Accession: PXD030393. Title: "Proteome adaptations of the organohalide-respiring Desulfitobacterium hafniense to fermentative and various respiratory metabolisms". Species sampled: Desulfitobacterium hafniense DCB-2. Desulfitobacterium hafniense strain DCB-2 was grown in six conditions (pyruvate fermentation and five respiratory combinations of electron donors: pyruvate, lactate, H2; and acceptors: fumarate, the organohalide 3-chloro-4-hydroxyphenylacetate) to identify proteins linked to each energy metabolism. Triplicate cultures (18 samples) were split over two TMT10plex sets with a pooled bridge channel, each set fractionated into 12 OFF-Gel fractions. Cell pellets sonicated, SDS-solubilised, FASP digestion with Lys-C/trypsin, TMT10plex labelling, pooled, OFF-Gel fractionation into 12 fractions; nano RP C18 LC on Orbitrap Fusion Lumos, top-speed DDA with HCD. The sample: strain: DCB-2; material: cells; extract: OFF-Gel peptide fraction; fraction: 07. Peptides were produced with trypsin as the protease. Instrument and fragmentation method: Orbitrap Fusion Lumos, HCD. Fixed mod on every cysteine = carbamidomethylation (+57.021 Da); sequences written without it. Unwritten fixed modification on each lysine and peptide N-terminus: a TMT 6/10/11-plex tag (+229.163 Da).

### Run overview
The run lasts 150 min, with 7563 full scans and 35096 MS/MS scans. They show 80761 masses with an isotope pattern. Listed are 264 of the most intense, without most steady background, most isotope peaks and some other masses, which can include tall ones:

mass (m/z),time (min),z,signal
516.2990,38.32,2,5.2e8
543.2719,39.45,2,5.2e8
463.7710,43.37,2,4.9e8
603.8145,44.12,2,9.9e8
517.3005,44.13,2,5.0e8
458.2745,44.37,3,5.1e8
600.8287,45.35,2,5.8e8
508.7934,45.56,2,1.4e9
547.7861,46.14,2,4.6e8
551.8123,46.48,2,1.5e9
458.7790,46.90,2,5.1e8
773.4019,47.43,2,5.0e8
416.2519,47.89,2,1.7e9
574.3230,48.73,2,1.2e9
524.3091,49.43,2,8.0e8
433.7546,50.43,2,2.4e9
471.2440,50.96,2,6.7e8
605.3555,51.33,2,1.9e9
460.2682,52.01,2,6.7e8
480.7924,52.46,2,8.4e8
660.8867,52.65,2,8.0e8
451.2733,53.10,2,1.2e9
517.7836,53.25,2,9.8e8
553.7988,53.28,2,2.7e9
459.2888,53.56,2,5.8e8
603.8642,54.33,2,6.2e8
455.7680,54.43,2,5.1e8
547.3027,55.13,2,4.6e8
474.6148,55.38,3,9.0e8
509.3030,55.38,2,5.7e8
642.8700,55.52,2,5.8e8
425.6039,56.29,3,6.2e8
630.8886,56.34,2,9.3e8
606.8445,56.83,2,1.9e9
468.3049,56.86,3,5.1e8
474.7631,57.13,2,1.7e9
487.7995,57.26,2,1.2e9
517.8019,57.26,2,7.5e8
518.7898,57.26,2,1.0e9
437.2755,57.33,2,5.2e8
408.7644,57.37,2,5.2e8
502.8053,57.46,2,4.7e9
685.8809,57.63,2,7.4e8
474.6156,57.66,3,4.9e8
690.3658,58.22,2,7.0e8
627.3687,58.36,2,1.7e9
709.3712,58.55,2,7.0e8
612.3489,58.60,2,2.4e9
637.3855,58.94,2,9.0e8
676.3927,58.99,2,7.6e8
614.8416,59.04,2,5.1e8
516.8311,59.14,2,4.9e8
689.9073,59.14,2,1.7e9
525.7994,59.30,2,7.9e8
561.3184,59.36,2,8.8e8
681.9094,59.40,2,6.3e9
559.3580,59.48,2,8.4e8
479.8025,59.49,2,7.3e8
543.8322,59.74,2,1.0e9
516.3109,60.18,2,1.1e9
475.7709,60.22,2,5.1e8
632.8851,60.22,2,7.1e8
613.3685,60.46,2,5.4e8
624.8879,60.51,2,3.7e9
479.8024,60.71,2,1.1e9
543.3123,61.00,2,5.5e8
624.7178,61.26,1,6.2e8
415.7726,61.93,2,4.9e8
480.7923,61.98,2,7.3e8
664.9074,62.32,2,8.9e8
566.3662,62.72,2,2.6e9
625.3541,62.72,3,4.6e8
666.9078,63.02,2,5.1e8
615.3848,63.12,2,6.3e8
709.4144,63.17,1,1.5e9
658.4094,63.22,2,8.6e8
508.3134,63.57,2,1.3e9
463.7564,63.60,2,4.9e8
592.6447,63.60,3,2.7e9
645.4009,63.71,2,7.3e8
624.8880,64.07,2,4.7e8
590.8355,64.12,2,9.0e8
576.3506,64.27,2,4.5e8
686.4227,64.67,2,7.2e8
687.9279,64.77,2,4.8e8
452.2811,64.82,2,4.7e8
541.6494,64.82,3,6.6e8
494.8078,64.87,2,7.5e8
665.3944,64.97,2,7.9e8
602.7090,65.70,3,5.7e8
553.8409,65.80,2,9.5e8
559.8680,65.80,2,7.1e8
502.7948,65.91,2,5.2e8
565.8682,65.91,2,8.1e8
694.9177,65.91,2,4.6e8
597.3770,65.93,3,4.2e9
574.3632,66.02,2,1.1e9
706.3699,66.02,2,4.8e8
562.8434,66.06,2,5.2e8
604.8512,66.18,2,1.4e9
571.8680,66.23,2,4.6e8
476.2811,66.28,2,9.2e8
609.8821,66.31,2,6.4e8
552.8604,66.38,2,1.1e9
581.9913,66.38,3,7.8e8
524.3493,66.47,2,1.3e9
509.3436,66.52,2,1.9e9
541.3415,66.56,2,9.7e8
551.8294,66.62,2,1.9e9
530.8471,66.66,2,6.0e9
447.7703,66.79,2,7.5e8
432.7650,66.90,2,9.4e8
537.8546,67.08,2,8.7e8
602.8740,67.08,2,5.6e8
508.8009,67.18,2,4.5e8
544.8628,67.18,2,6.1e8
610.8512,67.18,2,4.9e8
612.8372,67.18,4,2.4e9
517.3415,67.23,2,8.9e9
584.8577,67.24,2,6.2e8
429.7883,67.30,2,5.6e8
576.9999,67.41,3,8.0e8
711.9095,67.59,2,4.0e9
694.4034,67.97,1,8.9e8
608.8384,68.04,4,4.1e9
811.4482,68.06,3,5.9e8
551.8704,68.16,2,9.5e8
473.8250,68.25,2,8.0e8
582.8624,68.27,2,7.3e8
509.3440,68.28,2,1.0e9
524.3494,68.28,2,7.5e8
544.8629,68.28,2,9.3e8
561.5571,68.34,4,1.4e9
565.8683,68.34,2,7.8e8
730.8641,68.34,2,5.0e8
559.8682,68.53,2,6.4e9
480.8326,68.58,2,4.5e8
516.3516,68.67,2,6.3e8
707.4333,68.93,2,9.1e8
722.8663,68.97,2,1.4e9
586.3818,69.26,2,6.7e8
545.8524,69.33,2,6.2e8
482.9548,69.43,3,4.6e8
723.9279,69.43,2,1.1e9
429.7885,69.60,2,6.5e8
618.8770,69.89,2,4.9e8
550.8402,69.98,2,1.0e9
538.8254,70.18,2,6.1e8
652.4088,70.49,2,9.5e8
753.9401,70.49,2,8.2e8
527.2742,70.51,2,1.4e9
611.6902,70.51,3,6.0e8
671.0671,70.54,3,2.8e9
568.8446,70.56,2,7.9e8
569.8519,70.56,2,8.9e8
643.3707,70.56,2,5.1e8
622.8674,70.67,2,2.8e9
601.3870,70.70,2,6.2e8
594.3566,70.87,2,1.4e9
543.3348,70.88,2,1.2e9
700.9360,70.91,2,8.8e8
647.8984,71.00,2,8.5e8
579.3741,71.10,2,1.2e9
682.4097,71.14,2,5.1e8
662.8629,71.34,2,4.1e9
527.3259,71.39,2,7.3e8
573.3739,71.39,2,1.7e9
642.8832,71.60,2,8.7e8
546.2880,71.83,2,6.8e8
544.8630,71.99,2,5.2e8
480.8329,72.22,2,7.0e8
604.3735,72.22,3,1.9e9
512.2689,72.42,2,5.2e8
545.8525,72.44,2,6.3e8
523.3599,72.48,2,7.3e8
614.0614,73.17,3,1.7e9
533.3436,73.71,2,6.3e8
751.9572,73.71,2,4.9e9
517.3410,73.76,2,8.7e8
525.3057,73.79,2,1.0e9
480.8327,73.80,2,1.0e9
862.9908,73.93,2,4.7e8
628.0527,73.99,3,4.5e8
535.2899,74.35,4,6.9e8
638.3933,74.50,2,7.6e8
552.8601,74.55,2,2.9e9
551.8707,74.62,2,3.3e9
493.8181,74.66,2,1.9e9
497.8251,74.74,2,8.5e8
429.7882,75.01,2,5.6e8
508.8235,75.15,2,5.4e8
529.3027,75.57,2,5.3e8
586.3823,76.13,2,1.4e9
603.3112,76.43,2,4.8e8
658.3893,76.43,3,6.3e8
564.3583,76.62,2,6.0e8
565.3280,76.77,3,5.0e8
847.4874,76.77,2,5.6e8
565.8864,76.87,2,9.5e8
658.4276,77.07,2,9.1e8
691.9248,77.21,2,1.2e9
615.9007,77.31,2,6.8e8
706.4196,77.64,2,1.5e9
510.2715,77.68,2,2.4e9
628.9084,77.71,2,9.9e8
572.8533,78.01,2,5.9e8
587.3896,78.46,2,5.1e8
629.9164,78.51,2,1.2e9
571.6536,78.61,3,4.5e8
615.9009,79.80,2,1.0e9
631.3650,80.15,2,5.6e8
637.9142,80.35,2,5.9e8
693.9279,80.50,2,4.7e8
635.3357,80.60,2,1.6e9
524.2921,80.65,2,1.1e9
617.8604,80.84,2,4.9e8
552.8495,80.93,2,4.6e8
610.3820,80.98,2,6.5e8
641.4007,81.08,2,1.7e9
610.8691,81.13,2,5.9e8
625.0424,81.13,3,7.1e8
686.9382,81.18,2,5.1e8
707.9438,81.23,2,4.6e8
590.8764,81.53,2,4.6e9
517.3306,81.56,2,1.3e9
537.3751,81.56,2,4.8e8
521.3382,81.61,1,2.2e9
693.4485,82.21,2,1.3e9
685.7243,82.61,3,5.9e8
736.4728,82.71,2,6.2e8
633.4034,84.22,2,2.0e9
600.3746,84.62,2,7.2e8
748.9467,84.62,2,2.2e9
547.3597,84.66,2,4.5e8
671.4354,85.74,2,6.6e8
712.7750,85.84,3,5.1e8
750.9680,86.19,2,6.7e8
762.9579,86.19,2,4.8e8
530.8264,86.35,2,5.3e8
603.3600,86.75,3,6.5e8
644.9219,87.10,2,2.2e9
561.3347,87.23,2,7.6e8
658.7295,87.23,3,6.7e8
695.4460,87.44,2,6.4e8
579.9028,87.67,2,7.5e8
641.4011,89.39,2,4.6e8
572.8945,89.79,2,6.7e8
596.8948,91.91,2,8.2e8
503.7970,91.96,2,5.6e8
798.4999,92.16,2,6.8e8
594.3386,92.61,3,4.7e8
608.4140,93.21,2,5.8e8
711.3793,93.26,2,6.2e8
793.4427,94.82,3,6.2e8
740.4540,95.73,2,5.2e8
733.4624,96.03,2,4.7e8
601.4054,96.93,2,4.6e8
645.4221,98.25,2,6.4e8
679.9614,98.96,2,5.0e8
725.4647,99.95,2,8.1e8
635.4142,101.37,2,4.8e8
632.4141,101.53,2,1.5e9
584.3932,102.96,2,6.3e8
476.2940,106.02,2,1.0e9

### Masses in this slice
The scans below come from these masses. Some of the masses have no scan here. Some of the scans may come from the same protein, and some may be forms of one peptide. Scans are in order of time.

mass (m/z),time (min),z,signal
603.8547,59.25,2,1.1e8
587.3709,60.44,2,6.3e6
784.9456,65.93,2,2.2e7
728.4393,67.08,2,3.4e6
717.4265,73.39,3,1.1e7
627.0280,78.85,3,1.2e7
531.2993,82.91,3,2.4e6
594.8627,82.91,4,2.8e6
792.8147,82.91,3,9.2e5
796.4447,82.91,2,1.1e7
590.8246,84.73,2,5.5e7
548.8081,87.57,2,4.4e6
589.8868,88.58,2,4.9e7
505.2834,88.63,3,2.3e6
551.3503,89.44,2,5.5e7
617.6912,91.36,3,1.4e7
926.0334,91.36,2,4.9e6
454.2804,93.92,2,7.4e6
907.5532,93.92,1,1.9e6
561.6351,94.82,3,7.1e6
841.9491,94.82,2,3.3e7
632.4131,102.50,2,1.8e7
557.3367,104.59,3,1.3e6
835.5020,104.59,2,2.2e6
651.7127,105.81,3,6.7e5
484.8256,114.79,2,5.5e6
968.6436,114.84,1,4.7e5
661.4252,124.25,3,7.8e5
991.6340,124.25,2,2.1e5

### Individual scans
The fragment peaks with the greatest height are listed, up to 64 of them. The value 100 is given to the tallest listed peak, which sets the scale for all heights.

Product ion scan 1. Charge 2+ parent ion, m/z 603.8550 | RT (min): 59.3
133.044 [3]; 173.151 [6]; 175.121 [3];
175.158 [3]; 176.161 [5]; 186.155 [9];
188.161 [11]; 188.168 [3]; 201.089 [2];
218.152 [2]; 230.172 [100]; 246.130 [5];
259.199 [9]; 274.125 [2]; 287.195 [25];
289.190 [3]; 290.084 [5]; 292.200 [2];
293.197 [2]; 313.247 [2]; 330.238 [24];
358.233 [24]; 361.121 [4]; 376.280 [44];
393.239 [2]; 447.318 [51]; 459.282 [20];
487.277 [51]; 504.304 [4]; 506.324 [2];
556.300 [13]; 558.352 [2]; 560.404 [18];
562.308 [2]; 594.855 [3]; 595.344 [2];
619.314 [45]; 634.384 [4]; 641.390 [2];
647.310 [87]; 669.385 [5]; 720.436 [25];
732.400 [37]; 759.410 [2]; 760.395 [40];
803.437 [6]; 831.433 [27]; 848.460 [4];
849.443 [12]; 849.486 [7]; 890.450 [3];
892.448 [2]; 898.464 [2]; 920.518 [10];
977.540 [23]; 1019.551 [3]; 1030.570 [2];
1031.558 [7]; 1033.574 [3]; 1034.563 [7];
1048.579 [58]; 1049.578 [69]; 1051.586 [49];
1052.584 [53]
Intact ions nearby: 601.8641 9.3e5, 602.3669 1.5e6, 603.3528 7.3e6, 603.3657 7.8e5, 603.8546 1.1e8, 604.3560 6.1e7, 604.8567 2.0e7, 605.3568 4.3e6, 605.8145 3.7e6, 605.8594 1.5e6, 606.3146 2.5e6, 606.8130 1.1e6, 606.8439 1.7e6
Ranking:
1) GAECIAK	0.99
Source protein: uroporphyrinogen-III C-methyltransferase (Dhaf_3353, B8G2M1)
Fragment matches:
133.044 → imm C(cam)
201.089 → internal-AE
230.172 → cleaved tag
246.130 → internal-CI-CO
259.199 → a1
274.125 → internal-CI
287.195 → b1
290.084 → internal-EC
330.238 → a2
358.233 → b2
361.121 → internal-AEC
376.280 → y1
447.318 → y2
459.282 → a3
487.277 → b3
560.404 → y3
594.855 → parent-H2O^2
595.344 → parent-NH3^2
619.314 → a4
647.310 → b4
720.436 → y4
732.400 → a5
760.395 → b5
803.437 → a6
831.433 → b6
849.486 → y5
920.518 → y6

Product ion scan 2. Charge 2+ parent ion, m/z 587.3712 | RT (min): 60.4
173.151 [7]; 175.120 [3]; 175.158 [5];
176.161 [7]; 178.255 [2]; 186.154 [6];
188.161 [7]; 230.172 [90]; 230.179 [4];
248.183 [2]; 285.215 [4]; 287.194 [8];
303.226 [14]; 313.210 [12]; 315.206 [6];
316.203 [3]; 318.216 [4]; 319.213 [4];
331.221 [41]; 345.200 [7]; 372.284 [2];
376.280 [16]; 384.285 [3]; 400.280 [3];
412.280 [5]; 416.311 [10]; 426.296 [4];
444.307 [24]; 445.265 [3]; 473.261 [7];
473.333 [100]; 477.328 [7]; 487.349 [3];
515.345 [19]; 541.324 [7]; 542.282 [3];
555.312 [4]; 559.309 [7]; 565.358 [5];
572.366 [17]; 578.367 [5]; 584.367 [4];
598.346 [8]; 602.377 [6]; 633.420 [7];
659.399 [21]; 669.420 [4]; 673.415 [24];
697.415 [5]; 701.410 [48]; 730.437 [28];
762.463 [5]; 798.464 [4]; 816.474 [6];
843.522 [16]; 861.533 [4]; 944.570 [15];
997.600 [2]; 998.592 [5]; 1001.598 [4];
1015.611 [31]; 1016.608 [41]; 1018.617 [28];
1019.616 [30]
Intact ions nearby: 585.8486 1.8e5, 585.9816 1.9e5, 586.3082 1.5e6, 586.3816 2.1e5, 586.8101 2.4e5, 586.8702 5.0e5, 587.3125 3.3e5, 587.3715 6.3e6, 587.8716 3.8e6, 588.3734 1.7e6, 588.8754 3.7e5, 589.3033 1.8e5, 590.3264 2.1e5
Ranking:
1) TIAGEPK	0.99
Source protein: ABC transporter related (Dhaf_2848, B8FXF2)
Fragment matches:
230.172 → cleaved tag
303.226 → a1
331.221 → b1
376.280 → y1
416.311 → a2
426.296 → b2-H2O
444.307 → b2
473.333 → y2
487.349 → a3
515.345 → b3
572.366 → b4
578.367 → parent-H2O^2
584.367 → y3-H2O
602.377 → y3
659.399 → y4
673.415 → a5
701.410 → b5
730.437 → y5
798.464 → b6
843.522 → y6

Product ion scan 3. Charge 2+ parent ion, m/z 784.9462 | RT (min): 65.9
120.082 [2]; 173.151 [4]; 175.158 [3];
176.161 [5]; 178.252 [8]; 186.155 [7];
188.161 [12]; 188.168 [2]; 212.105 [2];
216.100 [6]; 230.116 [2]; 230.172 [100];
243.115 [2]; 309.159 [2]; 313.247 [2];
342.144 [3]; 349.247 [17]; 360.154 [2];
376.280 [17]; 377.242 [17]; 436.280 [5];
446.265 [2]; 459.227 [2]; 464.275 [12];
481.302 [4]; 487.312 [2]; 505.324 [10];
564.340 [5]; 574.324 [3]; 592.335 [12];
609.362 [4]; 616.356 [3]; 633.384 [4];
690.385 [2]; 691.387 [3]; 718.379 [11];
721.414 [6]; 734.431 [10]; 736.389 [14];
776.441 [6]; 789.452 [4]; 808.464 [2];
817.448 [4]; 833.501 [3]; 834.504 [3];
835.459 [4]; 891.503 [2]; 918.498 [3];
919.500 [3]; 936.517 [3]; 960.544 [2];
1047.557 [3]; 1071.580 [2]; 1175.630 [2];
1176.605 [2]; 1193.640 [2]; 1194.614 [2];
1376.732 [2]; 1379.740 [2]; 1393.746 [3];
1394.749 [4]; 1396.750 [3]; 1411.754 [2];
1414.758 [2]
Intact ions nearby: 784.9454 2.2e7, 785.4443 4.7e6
Ranking: no reliable match

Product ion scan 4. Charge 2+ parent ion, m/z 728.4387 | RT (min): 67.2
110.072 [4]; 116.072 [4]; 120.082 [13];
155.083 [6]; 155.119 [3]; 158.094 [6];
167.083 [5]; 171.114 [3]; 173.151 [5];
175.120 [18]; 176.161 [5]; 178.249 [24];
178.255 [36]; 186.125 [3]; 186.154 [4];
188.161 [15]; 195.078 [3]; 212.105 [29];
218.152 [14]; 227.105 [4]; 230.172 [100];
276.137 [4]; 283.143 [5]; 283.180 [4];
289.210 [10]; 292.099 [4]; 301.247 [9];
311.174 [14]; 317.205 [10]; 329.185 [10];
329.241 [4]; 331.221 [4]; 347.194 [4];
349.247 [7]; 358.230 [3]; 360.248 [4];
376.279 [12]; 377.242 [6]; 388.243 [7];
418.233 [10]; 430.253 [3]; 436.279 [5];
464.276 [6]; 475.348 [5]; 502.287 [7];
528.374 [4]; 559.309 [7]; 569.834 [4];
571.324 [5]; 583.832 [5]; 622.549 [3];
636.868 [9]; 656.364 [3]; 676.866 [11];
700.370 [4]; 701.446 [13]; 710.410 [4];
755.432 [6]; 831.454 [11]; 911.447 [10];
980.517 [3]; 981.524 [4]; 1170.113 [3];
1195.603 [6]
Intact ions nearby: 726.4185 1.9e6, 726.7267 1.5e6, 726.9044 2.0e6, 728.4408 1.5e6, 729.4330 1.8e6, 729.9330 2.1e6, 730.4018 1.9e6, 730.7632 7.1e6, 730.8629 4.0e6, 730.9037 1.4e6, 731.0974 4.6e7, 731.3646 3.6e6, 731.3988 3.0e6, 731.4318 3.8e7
Ranking:
1) SANGPVPEVK	0.99
Source protein: Uncharacterized protein (Dhaf_2784, B8FX89)
Fragment matches:
230.172 → cleaved tag
289.210 → a1
317.205 → b1
360.248 → a2
376.279 → y1
388.243 → b2
475.348 → y2
502.287 → b3
559.309 → b4
656.364 → b5
701.446 → y4
755.432 → b6
981.524 → b8

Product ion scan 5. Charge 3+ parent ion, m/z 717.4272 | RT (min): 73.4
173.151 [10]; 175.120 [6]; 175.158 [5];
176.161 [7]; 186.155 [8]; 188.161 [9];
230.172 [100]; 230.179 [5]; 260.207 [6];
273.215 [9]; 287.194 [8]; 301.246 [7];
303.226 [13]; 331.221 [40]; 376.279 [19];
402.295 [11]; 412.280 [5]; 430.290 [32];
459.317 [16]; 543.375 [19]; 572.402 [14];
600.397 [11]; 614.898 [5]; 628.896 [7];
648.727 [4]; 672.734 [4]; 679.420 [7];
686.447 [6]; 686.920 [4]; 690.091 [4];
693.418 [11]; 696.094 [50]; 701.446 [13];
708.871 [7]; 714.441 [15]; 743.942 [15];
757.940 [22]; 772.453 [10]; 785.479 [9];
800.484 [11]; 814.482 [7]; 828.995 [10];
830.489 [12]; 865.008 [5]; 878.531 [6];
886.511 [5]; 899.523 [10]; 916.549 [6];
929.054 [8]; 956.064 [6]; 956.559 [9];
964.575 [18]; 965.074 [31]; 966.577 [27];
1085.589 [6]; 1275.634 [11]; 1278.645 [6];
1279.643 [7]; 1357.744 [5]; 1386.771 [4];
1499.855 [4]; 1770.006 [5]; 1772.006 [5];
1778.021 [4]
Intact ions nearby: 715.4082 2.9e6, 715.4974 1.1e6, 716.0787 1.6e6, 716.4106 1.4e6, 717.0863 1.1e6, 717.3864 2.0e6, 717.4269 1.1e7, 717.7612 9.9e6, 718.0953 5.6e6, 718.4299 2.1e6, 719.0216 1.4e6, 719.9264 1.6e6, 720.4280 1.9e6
Ranking:
1) TVLGNANKEELM[+15.9949]K	0.99
Source protein: uroporphyrinogen-III C-methyltransferase (Dhaf_3353, B8G2M1)
Fragment matches:
230.172 → cleaved tag
303.226 → a1
331.221 → b1
376.279 → y1
402.295 → a2
412.280 → b2-H2O
430.290 → b2
459.317 → y2-CH4SO
543.375 → b3
572.402 → a4
600.397 → b4
628.896 → b8^2
686.447 → a5
693.418 → b9^2
696.094 → parent-CH4SO^3
701.446 → y4-CH4SO
714.441 → b5
757.940 → b10^2
785.479 → b6
814.482 → b11^2
830.489 → y5-CH4SO
899.523 → b7

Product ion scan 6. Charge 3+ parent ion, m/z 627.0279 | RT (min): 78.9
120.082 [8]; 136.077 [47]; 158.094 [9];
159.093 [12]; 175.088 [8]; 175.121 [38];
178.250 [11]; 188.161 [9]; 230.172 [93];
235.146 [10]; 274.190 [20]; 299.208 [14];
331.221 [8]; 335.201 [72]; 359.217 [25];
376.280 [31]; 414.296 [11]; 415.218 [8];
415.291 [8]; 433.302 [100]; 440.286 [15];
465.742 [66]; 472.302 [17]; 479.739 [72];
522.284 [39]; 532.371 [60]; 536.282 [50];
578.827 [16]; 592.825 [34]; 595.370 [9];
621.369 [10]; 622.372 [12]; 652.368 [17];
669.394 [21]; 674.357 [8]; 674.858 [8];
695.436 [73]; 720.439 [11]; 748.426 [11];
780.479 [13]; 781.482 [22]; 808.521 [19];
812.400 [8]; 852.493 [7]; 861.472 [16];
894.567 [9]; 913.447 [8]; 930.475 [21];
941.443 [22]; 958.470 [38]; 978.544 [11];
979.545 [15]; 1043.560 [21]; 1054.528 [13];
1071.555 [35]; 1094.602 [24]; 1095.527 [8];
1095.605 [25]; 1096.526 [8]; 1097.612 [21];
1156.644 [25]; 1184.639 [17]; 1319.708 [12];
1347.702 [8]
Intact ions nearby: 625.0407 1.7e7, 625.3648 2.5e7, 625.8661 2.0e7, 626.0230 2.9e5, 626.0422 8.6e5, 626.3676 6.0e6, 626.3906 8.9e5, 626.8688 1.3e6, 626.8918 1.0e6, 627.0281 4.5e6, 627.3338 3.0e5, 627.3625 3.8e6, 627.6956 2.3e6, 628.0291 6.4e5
Ranking:
1) ARPDCELIYVGK	0.99
Source protein: uroporphyrinogen-III C-methyltransferase (Dhaf_3353, B8G2M1)
Fragment matches:
136.077 → imm Y
230.172 → cleaved tag
335.201 → b4^2
376.280 → y1
415.218 → b5^2
415.291 → y2-H2O
433.302 → y2
440.286 → b2-NH3
479.739 → b6^2
532.371 → y3
536.282 → b7^2
592.825 → b8^2
652.368 → b4-NH3
669.394 → b4
674.357 → b9^2
674.858 → b9^2 13C
695.436 → y4
808.521 → y5
812.400 → b5-NH3
930.475 → a6
941.443 → b6-NH3
958.470 → b6
1043.560 → a7
1054.528 → b7-NH3
1071.555 → b7
1156.644 → a8
1184.639 → b8
1319.708 → a9
1347.702 → b9

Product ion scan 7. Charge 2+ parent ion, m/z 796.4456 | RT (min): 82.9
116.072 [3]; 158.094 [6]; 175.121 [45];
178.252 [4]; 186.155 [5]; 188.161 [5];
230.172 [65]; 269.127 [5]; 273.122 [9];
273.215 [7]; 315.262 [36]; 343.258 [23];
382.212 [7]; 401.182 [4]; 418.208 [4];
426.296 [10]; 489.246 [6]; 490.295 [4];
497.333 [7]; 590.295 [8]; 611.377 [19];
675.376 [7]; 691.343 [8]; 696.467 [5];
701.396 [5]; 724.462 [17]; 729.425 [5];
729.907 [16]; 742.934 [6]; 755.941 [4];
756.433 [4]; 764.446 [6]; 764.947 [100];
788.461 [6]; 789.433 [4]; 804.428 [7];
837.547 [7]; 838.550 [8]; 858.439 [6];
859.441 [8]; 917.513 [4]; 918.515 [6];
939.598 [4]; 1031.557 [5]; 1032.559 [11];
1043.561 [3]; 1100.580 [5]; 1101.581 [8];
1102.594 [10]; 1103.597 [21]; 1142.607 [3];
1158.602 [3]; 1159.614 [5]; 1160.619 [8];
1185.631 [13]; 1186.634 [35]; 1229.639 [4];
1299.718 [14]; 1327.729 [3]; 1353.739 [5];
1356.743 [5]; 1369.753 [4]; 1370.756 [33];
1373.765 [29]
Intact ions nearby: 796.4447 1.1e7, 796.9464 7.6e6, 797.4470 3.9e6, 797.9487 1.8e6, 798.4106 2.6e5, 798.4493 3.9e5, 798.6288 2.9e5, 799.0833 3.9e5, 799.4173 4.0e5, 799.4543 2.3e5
Ranking:
1) LM[+15.9949]ANLITTAGADR	0.99
Source protein: Ribose-phosphate pyrophosphokinase (prs, B8FY56)
Fragment matches:
158.094 → y1-NH3
175.121 → y1
230.172 → cleaved tag
273.122 → y2-NH3
315.262 → a1
343.258 → b1
401.182 → y4-NH3
418.208 → y4
426.296 → b2-CH4SO
489.246 → y5
490.295 → b2
497.333 → b3-CH4SO
590.295 → y6
611.377 → b4-CH4SO
675.376 → b4
691.343 → y7
724.462 → b5-CH4SO
764.446 → parent-CH4SO^2
788.461 → b5
804.428 → y8
837.547 → b6-CH4SO
917.513 → y9
1031.557 → y10
1102.594 → y11
1185.631 → y12-CH4SO

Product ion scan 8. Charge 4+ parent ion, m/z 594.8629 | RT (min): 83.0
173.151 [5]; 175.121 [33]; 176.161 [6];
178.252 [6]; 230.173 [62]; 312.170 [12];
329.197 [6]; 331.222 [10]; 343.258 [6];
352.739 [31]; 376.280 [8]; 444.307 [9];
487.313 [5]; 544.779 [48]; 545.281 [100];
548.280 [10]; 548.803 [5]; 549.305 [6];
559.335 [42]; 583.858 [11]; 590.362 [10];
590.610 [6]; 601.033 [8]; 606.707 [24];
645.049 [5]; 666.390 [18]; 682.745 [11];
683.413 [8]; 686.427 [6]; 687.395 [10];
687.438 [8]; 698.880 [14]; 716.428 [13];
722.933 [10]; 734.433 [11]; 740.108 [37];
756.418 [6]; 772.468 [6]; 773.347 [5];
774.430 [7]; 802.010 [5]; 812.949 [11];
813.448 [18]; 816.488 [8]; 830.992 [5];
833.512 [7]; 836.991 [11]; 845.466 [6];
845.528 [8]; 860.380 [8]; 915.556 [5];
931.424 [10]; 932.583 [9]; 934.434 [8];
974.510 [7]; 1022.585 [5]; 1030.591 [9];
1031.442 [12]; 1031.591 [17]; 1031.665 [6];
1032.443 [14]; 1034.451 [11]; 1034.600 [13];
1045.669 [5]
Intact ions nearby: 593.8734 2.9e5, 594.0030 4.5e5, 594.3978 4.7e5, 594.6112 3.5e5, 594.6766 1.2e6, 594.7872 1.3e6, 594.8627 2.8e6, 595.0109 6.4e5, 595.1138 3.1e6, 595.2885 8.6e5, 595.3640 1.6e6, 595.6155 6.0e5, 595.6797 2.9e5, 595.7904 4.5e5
Ranking:
1) TLDQSAEKIVETAKR	0.99
Source protein: Small ribosomal subunit protein uS10 (rpsJ, B8G1W5)
Fragment matches:
175.121 → y1
230.173 → cleaved tag
331.222 → b1
352.739 → y4^2
444.307 → b2
559.335 → b3
590.362 → parent-H2O^4
590.610 → parent-NH3^4
606.707 → y12^3
645.049 → y13^3
666.390 → b8^2
682.745 → y14^3
687.395 → b4
687.438 → y4-NH3
722.933 → b9^2
756.418 → b5-H2O
772.468 → b10^2
774.430 → b5
802.010 → y10^2
816.488 → y5-NH3
833.512 → y5
836.991 → b11^2
845.466 → b6
845.528 → y11^2
915.556 → y6-NH3
932.583 → y6
974.510 → b7
1045.669 → y7

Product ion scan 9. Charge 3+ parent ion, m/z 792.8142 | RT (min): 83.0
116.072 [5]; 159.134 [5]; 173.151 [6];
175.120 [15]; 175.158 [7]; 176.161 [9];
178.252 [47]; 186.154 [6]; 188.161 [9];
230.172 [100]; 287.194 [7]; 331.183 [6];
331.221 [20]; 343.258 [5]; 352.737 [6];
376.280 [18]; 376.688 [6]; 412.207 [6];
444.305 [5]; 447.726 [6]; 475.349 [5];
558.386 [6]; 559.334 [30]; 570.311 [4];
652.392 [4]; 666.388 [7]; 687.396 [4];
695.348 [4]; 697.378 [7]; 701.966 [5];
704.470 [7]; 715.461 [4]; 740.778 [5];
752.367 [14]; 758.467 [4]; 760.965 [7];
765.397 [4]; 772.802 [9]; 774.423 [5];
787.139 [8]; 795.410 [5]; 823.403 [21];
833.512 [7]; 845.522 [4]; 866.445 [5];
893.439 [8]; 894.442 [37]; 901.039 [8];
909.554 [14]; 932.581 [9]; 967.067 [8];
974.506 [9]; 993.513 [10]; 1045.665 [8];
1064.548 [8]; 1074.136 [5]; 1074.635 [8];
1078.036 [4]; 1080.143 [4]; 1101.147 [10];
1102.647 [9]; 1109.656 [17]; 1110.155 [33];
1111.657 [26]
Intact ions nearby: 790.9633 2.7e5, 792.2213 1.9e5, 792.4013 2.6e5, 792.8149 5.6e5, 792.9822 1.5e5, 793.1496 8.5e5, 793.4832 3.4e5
The same neutral mass as scan 8, at another charge and at about the same time. Recurring here: that scan's b7, b8^2, y1, y4^2, y5, y6, y7 and y11^2.
Ranking:
1) TLDQSAEKIVETAKR	0.99
Source protein: Small ribosomal subunit protein uS10 (rpsJ, B8G1W5)
Fragment matches:
175.120 → y1
230.172 → cleaved tag
331.221 → b1
352.737 → y4^2
444.305 → b2
559.334 → b3
666.388 → b8^2
687.396 → b4
701.966 → y8^2
704.470 → y4
774.423 → b5
787.139 → parent-NH3^3
833.512 → y5
845.522 → y11^2
901.039 → y12-NH3^2
909.554 → y12^2
932.581 → y6
967.067 → y13^2
974.506 → b7
1045.665 → y7

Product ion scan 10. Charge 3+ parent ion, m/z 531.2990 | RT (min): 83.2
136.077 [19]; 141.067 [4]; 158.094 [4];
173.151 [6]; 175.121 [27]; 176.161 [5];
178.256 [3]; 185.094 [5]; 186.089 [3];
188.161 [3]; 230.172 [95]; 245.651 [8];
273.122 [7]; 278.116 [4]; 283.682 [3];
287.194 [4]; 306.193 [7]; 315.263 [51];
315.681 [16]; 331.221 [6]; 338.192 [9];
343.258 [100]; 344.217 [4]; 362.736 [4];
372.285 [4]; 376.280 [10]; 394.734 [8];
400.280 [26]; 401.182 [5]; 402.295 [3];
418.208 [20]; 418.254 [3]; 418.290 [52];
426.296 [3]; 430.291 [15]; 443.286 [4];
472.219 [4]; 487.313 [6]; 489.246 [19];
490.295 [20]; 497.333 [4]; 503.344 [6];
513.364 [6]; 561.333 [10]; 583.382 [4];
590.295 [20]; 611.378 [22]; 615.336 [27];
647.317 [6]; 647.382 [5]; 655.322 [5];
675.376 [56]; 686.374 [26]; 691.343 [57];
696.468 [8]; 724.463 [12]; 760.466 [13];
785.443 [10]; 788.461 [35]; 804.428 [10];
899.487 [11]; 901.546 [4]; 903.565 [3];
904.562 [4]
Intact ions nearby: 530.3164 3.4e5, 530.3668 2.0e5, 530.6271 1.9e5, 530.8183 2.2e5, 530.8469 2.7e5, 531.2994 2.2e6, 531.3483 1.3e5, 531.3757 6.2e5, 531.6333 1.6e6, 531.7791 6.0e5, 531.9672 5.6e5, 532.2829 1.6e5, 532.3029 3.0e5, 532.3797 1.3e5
Same neutral mass as scan 7, in a different charge state and at about the same time. The peaks in common include scan 7's b4, b5, y1, y4, y5, y6, y7 and y8.
Ranking:
1) LM[+15.9949]ANLITTAGADR	0.99
Source protein: Ribose-phosphate pyrophosphokinase (prs, B8FY56)
Fragment matches:
158.094 → y1-NH3
175.121 → y1
186.089 → internal-AN
230.172 → cleaved tag
273.122 → y2-NH3
315.263 → a1
343.258 → b1
401.182 → y4-NH3
418.208 → y4
426.296 → b2-CH4SO
472.219 → y5-NH3
489.246 → y5
490.295 → b2
497.333 → b3-CH4SO
561.333 → b3
590.295 → y6
611.378 → b4-CH4SO
647.382 → a4
675.376 → b4
691.343 → y7
724.463 → b5-CH4SO
760.466 → a5
788.461 → b5
804.428 → y8
901.546 → b6

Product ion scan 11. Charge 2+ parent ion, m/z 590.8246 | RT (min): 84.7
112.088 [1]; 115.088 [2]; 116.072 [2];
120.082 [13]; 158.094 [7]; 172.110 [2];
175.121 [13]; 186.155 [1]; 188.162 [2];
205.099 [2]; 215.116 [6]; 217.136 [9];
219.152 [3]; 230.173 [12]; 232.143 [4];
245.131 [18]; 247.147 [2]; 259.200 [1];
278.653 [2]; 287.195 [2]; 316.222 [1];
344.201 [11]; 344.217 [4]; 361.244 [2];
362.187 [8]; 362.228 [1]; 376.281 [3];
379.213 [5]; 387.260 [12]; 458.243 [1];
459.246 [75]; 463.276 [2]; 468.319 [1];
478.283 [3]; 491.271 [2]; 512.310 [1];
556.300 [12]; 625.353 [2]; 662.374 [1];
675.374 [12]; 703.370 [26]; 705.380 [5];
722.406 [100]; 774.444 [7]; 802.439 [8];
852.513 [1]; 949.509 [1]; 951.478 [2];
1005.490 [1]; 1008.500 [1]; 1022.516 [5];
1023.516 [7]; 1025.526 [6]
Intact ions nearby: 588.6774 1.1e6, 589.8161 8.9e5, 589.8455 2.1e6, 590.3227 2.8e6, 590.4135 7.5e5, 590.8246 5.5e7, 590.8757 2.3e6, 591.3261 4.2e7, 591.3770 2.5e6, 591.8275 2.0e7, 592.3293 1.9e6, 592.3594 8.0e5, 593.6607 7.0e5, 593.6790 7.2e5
Ranking:
1) GGDPFVFGR	0.99
Source protein: uroporphyrinogen-III C-methyltransferase (Dhaf_3353, B8G2M1)
Fragment matches:
112.088 → imm R-NH3
120.082 → imm F
158.094 → y1-NH3
175.121 → y1
205.099 → internal-FG
215.116 → y2-NH3
217.136 → internal-PF-CO
219.152 → internal-FV-CO
230.173 → cleaved tag
232.143 → y2
245.131 → internal-PF
247.147 → internal-FV
259.200 → a1
287.195 → b1
316.222 → a2
344.201 → internal-PFV
344.217 → b2
362.187 → y3-NH3
379.213 → y3
459.246 → b3
478.283 → y4
491.271 → internal-PFVF
556.300 → b4
625.353 → y5
675.374 → a5
703.370 → b5
705.380 → y6-NH3
722.406 → y6
774.444 → a6
802.439 → b6
949.509 → b7

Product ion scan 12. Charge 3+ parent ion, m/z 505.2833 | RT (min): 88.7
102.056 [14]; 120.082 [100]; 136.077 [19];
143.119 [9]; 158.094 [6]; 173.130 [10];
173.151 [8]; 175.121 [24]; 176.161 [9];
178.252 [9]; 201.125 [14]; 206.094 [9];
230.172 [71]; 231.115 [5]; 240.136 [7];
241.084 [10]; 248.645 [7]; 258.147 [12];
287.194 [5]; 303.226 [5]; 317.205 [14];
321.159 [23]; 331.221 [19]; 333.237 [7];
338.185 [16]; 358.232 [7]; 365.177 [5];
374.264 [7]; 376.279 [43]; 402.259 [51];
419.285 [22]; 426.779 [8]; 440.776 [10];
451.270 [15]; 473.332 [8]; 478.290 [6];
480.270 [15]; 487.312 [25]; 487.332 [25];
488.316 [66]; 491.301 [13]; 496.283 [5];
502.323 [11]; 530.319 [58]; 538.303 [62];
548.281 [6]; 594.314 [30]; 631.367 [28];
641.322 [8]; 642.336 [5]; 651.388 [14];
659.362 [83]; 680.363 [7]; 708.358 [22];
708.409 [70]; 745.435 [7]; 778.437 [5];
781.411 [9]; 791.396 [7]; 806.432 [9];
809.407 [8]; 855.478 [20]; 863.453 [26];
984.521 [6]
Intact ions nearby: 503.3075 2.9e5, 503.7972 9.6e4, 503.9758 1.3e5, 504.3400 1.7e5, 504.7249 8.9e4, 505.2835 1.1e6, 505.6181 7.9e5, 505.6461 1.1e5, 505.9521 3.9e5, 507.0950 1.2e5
Ranking:
1) TAQEFGLSIYR	0.99
Source protein: uroporphyrinogen-III C-methyltransferase (Dhaf_3353, B8G2M1)
Fragment matches:
102.056 → imm E
120.082 → imm F
136.077 → imm Y
158.094 → y1-NH3
173.130 → internal-LS-CO
175.121 → y1
201.125 → internal-LS
230.172 → cleaved tag
240.136 → internal-GLS-H2O
258.147 → internal-GLS
303.226 → a1
321.159 → y2-NH3
331.221 → b1
338.185 → y2
374.264 → a2
402.259 → b2
451.270 → y3
502.323 → a3
530.319 → b3
538.303 → y4
548.281 → y9-NH3^2
631.367 → a4
642.336 → b4-NH3
651.388 → y5
659.362 → b4
708.409 → y6
778.437 → a5
806.432 → b5
855.478 → y7
863.453 → b6
984.521 → y8

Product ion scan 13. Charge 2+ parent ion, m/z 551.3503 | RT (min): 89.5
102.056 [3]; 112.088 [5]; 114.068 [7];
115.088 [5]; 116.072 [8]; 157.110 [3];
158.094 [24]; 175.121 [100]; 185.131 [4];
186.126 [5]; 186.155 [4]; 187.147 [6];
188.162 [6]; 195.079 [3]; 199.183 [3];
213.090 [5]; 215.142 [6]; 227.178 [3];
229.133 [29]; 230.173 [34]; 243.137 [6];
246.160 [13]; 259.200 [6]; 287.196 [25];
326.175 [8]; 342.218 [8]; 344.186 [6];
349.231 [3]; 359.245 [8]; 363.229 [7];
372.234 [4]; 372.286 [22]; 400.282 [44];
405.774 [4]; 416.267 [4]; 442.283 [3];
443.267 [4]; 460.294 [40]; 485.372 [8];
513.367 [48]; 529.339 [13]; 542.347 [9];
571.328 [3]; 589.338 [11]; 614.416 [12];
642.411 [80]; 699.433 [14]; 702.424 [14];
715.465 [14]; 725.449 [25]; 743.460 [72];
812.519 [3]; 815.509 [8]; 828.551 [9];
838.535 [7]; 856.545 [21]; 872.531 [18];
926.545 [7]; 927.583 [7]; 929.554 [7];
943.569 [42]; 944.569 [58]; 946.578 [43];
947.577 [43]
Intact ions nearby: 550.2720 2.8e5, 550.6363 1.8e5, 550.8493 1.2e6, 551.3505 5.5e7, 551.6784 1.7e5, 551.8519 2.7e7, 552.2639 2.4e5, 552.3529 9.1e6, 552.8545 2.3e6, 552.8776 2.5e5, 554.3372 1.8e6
Ranking:
1) GLLETLAR	0.99
Source protein: uroporphyrinogen-III C-methyltransferase (Dhaf_3353, B8G2M1)
Fragment matches:
102.056 → imm E
112.088 → imm R-NH3
157.110 → y1-H2O
158.094 → y1-NH3
175.121 → y1
185.131 → internal-LA
187.147 → internal-TL-CO
199.183 → internal-LL-CO
215.142 → internal-TL
227.178 → internal-LL
229.133 → y2-NH3
230.173 → cleaved tag
243.137 → internal-LE
246.160 → y2
259.200 → a1
287.196 → b1
326.175 → internal-LET-H2O
342.218 → y3-NH3
344.186 → internal-LET
359.245 → y3
372.286 → a2
400.282 → b2
442.283 → y4-H2O
443.267 → y4-NH3
460.294 → y4
485.372 → a3
513.367 → b3
542.347 → parent-H2O^2
571.328 → y5-H2O
589.338 → y5
614.416 → a4
642.411 → b4
702.424 → y6
715.465 → a5
725.449 → b5-H2O
743.460 → b5
815.509 → y7
828.551 → a6
838.535 → b6-H2O
856.545 → b6
927.583 → b7

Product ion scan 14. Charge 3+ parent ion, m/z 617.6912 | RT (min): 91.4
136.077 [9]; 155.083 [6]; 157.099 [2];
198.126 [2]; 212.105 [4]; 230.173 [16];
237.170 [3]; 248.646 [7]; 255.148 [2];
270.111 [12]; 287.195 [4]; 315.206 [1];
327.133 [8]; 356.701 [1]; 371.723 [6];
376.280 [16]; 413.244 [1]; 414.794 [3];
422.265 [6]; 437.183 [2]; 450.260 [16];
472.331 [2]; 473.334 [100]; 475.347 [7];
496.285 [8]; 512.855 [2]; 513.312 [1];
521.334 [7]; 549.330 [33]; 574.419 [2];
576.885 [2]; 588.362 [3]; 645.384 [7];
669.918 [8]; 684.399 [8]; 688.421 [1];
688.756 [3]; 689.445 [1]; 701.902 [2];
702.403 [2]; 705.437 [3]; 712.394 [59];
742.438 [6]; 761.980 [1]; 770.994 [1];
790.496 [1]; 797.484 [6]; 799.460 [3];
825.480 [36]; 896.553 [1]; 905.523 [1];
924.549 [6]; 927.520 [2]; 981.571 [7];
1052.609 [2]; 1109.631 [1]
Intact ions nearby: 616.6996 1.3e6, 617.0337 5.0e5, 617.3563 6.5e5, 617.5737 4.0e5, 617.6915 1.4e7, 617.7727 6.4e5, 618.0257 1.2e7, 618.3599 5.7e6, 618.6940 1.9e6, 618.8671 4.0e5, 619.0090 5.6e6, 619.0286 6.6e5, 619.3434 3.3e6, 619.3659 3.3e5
Ranking:
1) GYVYLVGAGPGDPK	0.99
Source protein: uroporphyrinogen-III C-methyltransferase (Dhaf_3353, B8G2M1)
Fragment matches:
136.077 → imm Y
155.083 → internal-GP
157.099 → internal-VG
212.105 → internal-GPG
230.173 → cleaved tag
237.170 → y2^2
270.111 → internal-PGD
287.195 → b1
327.133 → internal-GPGD
371.723 → y5^2
376.280 → y1
422.265 → a2
450.260 → b2
473.334 → y2
521.334 → a3
549.330 → b3
588.362 → y3
645.384 → y4
684.399 → a4
712.394 → b4
742.438 → y5
797.484 → a5
799.460 → y6
825.480 → b5
896.553 → a6
924.549 → b6
927.520 → y8
981.571 → b7
1052.609 → b8
1109.631 → b9

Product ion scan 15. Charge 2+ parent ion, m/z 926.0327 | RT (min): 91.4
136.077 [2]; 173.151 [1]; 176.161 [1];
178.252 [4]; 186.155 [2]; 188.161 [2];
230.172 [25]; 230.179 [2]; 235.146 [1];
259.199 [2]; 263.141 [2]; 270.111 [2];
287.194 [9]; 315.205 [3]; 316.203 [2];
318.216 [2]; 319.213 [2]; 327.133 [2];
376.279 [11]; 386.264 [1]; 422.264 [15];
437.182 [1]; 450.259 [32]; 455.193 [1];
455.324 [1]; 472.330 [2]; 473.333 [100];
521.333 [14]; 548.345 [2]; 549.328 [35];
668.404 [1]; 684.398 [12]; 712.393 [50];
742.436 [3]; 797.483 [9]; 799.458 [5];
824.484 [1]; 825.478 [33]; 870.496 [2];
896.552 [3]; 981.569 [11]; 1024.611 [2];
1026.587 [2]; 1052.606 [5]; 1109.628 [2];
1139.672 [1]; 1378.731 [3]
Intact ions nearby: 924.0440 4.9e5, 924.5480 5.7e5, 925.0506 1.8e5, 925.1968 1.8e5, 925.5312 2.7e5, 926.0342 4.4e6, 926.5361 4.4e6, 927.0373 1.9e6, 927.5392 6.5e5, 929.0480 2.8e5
Same neutral mass as scan 14, at another charge and at about the same time. The peaks in common include that scan's b5, b7, b8, b9, y1, y2, y5 and y6.
Ranking:
1) GYVYLVGAGPGDPK	0.99
Source protein: uroporphyrinogen-III C-methyltransferase (Dhaf_3353, B8G2M1)
Fragment matches:
136.077 → imm Y
230.172 → cleaved tag
235.146 → internal-YV-CO
259.199 → a1
263.141 → internal-YV
270.111 → internal-PGD
287.194 → b1
327.133 → internal-GPGD
376.279 → y1
422.264 → a2
450.259 → b2
455.324 → y2-H2O
473.333 → y2
521.333 → a3
549.328 → b3
684.398 → a4
712.393 → b4
742.436 → y5
797.483 → a5
799.458 → y6
825.478 → b5
870.496 → y7
981.569 → b7
1024.611 → a8
1026.587 → y9
1052.606 → b8
1109.628 → b9
1139.672 → y10
1378.731 → b12

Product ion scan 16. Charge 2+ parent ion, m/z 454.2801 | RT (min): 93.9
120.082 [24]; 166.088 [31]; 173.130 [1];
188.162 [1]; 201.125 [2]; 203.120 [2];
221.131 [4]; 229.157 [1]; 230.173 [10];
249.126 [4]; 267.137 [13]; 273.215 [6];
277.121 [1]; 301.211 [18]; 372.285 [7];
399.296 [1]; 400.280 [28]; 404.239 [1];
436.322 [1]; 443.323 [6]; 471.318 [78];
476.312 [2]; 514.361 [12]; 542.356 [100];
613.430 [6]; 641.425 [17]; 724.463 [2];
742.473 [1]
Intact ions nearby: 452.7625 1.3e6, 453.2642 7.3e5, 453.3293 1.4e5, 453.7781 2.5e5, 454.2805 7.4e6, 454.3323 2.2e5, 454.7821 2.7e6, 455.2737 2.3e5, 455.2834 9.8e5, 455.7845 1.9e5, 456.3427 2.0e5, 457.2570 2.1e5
Ranking:
1) AVAAVTF	0.99
Source protein: uroporphyrinogen-III C-methyltransferase (Dhaf_3353, B8G2M1)
Fragment matches:
120.082 → imm F
166.088 → y1
173.130 → internal-VT-CO
201.125 → internal-VT
230.173 → cleaved tag
249.126 → y2-H2O
267.137 → y2
273.215 → a1
301.211 → b1
372.285 → a2
400.280 → b2
443.323 → a3
471.318 → b3
514.361 → a4
542.356 → b4
613.430 → a5
641.425 → b5
724.463 → b6-H2O
742.473 → b6

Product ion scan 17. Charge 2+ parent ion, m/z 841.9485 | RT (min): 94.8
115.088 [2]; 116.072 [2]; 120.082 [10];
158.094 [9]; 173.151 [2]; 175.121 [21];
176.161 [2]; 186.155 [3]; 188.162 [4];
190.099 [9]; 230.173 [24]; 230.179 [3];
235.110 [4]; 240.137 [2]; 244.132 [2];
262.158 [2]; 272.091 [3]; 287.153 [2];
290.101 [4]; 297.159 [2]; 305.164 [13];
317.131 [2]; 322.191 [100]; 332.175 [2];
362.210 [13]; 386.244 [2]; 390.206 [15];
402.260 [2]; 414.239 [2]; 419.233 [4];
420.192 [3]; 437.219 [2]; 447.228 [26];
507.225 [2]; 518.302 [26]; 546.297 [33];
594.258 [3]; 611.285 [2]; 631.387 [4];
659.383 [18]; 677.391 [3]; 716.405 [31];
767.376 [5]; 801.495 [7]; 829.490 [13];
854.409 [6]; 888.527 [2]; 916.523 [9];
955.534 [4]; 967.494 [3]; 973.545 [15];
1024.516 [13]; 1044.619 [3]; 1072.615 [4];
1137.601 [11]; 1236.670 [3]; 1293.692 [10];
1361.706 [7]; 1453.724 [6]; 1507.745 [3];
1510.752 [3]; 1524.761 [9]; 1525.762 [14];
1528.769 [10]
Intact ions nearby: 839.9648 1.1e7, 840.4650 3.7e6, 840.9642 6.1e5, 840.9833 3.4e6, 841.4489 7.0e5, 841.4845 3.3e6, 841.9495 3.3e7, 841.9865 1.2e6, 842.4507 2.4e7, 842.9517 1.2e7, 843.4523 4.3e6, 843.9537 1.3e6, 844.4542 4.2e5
Ranking:
1) CGVLGLSGVSSDFR	0.99
Source protein: Acetate kinase (ackA, B8FRT2)
Fragment matches:
120.082 → imm F
158.094 → y1-NH3
175.121 → y1
230.173 → cleaved tag
244.132 → internal-SGV
272.091 → internal-SSD-H2O
290.101 → internal-SSD
305.164 → y2-NH3
322.191 → y2
362.210 → a1
390.206 → b1
419.233 → a2
420.192 → y3-NH3
437.219 → y3
447.228 → b2
507.225 → y4-NH3
518.302 → a3
546.297 → b3
594.258 → y5-NH3
611.285 → y5
631.387 → a4
659.383 → b4
716.405 → b5
767.376 → y7
801.495 → a6
829.490 → b6
854.409 → y8
888.527 → a7
916.523 → b7
955.534 → b8-H2O
967.494 → y9
973.545 → b8
1024.516 → y10
1044.619 → a9
1072.615 → b9
1137.601 → y11
1236.670 → y12
1293.692 → y13
1361.706 → b12

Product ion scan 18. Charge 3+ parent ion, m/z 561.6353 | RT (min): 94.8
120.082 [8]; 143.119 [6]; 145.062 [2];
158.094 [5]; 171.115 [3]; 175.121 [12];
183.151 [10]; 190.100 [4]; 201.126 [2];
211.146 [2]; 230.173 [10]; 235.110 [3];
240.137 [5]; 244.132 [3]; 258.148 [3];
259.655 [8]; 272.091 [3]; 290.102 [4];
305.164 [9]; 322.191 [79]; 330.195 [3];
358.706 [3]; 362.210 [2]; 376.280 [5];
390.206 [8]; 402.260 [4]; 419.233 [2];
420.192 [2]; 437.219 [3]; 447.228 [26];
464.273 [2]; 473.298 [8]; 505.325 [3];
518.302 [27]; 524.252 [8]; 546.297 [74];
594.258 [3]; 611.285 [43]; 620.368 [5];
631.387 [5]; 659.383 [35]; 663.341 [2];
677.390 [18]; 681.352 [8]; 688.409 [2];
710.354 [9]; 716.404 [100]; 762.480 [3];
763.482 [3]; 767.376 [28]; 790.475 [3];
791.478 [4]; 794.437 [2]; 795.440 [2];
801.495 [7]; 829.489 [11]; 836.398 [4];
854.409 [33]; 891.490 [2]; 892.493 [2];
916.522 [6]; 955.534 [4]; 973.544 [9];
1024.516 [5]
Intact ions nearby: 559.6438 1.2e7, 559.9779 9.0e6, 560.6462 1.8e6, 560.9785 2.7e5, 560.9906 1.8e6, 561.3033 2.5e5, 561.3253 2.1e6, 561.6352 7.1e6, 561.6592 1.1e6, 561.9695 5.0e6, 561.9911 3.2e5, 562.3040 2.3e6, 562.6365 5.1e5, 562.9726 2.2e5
The same neutral mass as scan 17, in a different charge state and at about the same time. The peaks in common include scan 17's b8, y1, y2, y3, y5, y7, y8 and y10.
Ranking:
1) CGVLGLSGVSSDFR	0.99
Source protein: Acetate kinase (ackA, B8FRT2)
Fragment matches:
120.082 → imm F
143.119 → internal-LG-CO
145.062 → internal-SG
158.094 → y1-NH3
171.115 → internal-LG
175.121 → y1
201.126 → internal-LS
230.173 → cleaved tag
240.137 → internal-GLS-H2O
244.132 → internal-SGV
258.148 → internal-GLS
272.091 → internal-SSD-H2O
290.102 → internal-SSD
305.164 → y2-NH3
322.191 → y2
362.210 → a1
390.206 → b1
419.233 → a2
420.192 → y3-NH3
437.219 → y3
447.228 → b2
518.302 → a3
524.252 → y4
546.297 → b3
594.258 → y5-NH3
611.285 → y5
631.387 → a4
659.383 → b4
688.409 → a5
710.354 → y6
716.404 → b5
767.376 → y7
801.495 → a6
829.489 → b6
836.398 → y8-H2O
854.409 → y8
916.522 → b7
955.534 → b8-H2O
973.544 → b8
1024.516 → y10

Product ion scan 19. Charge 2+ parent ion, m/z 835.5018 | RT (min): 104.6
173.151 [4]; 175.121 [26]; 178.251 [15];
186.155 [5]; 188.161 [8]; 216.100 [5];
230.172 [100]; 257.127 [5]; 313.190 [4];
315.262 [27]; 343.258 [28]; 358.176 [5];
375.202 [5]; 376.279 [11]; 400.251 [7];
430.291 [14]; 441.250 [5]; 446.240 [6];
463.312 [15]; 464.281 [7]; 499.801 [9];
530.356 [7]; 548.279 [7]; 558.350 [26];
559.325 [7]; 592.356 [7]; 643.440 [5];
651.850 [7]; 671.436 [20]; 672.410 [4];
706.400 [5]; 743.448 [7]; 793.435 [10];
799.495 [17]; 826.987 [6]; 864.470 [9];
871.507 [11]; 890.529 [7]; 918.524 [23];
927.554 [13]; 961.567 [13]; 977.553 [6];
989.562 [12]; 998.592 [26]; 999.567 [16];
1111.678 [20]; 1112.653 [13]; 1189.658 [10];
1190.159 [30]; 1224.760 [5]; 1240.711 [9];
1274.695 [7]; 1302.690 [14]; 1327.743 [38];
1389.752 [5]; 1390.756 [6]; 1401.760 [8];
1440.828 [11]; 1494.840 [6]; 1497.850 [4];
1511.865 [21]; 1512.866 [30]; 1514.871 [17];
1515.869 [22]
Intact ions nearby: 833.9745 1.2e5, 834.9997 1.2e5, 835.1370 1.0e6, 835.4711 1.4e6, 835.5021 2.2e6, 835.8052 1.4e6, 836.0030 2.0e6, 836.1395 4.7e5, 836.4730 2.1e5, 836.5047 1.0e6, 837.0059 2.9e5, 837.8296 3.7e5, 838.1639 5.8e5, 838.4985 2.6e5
Ranking:
1) LSQLQQAIIAAER	0.99
Source protein: ABC transporter related (Dhaf_2848, B8FXF2)
Fragment matches:
175.121 → y1
216.100 → internal-SQ
230.172 → cleaved tag
257.127 → internal-QQ
313.190 → internal-QAI
315.262 → a1
343.258 → b1
358.176 → y3-NH3
375.202 → y3
430.291 → b2
441.250 → internal-LQQA
446.240 → y4
530.356 → a3
558.350 → b3
559.325 → y5
643.440 → a4
671.436 → b4
672.410 → y6
743.448 → y7
799.495 → b5
826.987 → parent-NH3^2
871.507 → y8
927.554 → b6
998.592 → b7
999.567 → y9
1111.678 → b8
1112.653 → y10
1224.760 → b9
1240.711 → y11
1327.743 → y12

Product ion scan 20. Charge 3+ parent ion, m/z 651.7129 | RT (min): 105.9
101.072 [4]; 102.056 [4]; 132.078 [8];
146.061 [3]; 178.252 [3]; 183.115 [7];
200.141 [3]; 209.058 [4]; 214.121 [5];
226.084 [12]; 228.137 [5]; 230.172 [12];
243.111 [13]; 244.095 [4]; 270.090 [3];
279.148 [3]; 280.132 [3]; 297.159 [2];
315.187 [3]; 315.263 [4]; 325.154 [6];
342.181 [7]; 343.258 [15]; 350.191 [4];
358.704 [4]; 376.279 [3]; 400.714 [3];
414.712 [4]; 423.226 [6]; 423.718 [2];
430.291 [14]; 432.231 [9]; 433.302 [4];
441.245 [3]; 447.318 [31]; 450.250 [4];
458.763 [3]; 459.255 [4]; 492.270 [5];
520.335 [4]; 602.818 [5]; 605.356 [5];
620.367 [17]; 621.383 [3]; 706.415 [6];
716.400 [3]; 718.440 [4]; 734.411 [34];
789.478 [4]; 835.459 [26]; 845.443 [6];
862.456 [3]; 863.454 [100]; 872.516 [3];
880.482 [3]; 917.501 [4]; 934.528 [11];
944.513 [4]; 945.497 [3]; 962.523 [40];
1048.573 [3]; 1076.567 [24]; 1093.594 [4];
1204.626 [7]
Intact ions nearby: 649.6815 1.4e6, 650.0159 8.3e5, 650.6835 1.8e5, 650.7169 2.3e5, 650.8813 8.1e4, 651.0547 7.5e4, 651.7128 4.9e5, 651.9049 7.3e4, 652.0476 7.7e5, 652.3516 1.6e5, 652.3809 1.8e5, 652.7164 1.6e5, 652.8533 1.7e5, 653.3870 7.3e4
Ranking:
1) FDLIATVQNTTSGK	0.90
Source protein: Uncharacterized protein (Dhaf_2784, B8FX89)
Fragment matches:
101.072 → imm Q
230.172 → cleaved tag
376.279 → y1
433.302 → y2
492.270 → b2
520.335 → y3
605.356 → b3
621.383 → y4
718.440 → b4
789.478 → b5
872.516 → b6-H2O

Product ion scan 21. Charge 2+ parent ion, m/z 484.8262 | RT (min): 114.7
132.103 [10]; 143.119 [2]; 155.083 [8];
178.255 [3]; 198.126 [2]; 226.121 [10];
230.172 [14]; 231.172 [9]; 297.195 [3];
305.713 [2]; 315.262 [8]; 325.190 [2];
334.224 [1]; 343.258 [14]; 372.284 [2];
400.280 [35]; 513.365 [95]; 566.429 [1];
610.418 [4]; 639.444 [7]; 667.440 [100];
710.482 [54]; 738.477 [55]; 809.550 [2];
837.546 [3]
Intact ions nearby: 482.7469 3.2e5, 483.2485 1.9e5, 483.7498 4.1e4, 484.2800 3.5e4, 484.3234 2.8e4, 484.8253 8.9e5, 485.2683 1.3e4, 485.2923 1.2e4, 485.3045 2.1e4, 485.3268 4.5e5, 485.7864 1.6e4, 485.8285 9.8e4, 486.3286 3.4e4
Ranking:
1) IGLPGAVL	0.99
Source protein: Acetate kinase (ackA, B8FRT2)
Fragment matches:
132.103 → y1
155.083 → internal-PG
226.121 → internal-PGA
230.172 → cleaved tag
231.172 → y2
315.262 → a1
325.190 → internal-GLPG
343.258 → b1
372.284 → a2
400.280 → b2
513.365 → b3
610.418 → b4
639.444 → a5
667.440 → b5
710.482 → a6
738.477 → b6
809.550 → a7
837.546 → b7

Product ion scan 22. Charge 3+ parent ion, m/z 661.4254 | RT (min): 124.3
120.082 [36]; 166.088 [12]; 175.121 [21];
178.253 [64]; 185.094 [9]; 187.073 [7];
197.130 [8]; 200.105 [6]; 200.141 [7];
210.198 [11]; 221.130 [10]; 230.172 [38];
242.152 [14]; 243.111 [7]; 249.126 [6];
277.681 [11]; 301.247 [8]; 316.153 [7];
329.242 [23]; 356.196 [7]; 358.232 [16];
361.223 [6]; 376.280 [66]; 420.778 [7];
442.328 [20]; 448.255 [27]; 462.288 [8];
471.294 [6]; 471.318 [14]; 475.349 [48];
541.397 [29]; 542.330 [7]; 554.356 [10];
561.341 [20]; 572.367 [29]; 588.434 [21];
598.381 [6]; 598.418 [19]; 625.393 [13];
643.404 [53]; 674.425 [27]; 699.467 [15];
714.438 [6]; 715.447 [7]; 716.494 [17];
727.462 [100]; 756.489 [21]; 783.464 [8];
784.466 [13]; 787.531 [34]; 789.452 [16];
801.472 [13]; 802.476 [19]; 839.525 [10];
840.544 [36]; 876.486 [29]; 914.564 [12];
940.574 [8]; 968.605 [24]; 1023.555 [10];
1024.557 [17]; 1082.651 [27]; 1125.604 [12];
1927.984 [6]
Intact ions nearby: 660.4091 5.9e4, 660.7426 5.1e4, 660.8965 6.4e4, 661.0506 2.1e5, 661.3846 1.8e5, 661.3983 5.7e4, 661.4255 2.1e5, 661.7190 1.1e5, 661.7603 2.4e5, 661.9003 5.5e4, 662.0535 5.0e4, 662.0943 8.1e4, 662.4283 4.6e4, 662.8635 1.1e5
Ranking:
1) VLVGELQNIAQLVK	0.99
Source protein: uroporphyrinogen-III C-methyltransferase (Dhaf_3353, B8G2M1)
Fragment matches:
230.172 → cleaved tag
301.247 → a1
329.242 → b1
356.196 → internal-LQN
376.280 → y1
442.328 → b2
475.349 → y2
541.397 → b3
588.434 → y3
598.418 → b4
699.467 → y4-NH3
716.494 → y4
727.462 → b5
787.531 → y5
840.544 → b6
968.605 → b7
1082.651 → b8

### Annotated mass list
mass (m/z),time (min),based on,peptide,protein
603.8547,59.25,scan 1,GAECIAK,uroporphyrinogen-III C-methyltransferase (B8G2M1)
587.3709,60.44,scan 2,TIAGEPK,ABC transporter related (B8FXF2)
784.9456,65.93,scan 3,no label,-
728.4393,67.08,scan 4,SANGPVPEVK,Uncharacterized protein (B8FX89)
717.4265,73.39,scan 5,TVLGNANKEELM[+15.9949]K,uroporphyrinogen-III C-methyltransferase (B8G2M1)
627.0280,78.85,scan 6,ARPDCELIYVGK,uroporphyrinogen-III C-methyltransferase (B8G2M1)
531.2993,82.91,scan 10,LM[+15.9949]ANLITTAGADR,prs
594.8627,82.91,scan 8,TLDQSAEKIVETAKR,rpsJ
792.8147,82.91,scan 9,TLDQSAEKIVETAKR,rpsJ
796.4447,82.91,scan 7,LM[+15.9949]ANLITTAGADR,prs
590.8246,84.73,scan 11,GGDPFVFGR,uroporphyrinogen-III C-methyltransferase (B8G2M1)
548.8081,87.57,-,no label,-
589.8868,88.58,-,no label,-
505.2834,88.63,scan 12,TAQEFGLSIYR,uroporphyrinogen-III C-methyltransferase (B8G2M1)
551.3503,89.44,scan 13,GLLETLAR,uroporphyrinogen-III C-methyltransferase (B8G2M1)
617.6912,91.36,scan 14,GYVYLVGAGPGDPK,uroporphyrinogen-III C-methyltransferase (B8G2M1)
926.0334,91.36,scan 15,GYVYLVGAGPGDPK,uroporphyrinogen-III C-methyltransferase (B8G2M1)
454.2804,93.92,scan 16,AVAAVTF,uroporphyrinogen-III C-methyltransferase (B8G2M1)
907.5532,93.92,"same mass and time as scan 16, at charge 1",AVAAVTF,uroporphyrinogen-III C-methyltransferase (B8G2M1)
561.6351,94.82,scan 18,CGVLGLSGVSSDFR,ackA
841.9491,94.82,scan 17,CGVLGLSGVSSDFR,ackA
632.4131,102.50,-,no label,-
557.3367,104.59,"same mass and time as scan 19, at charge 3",LSQLQQAIIAAER,ABC transporter related (B8FXF2)
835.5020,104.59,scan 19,LSQLQQAIIAAER,ABC transporter related (B8FXF2)
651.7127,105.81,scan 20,FDLIATVQNTTSGK,Uncharacterized protein (B8FX89)
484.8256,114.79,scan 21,IGLPGAVL,ackA
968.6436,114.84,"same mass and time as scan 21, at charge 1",IGLPGAVL,ackA
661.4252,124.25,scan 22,VLVGELQNIAQLVK,uroporphyrinogen-III C-methyltransferase (B8G2M1)
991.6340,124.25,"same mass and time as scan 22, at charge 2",VLVGELQNIAQLVK,uroporphyrinogen-III C-methyltransferase (B8G2M1)

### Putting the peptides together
- Scans 1, 5, 6, 11, 12, 13, 14, 15, 16 and 22: 9 peptides of uroporphyrinogen-III C-methyltransferase (Dhaf_3353, B8G2M1). These scans cover residues 4-17, 23-29, 47-58, 89-97, 209-222, 415-427, 433-439, 474-484 and 493-500 of its 504 residues.
- Scans 2 and 19: 2 peptides of ABC transporter related (Dhaf_2848, B8FXF2). These scans cover residues 317-329 and 514-520 of its 606 residues.
- Scans 4 and 20: 2 peptides of Uncharacterized protein (Dhaf_2784, B8FX89). These scans cover residues 38-47 and 80-93 of its 188 residues.
- Scans 17, 18 and 21: 2 peptides of Acetate kinase (ackA, B8FRT2). These scans cover residues 34-41 and 272-285 of its 399 residues.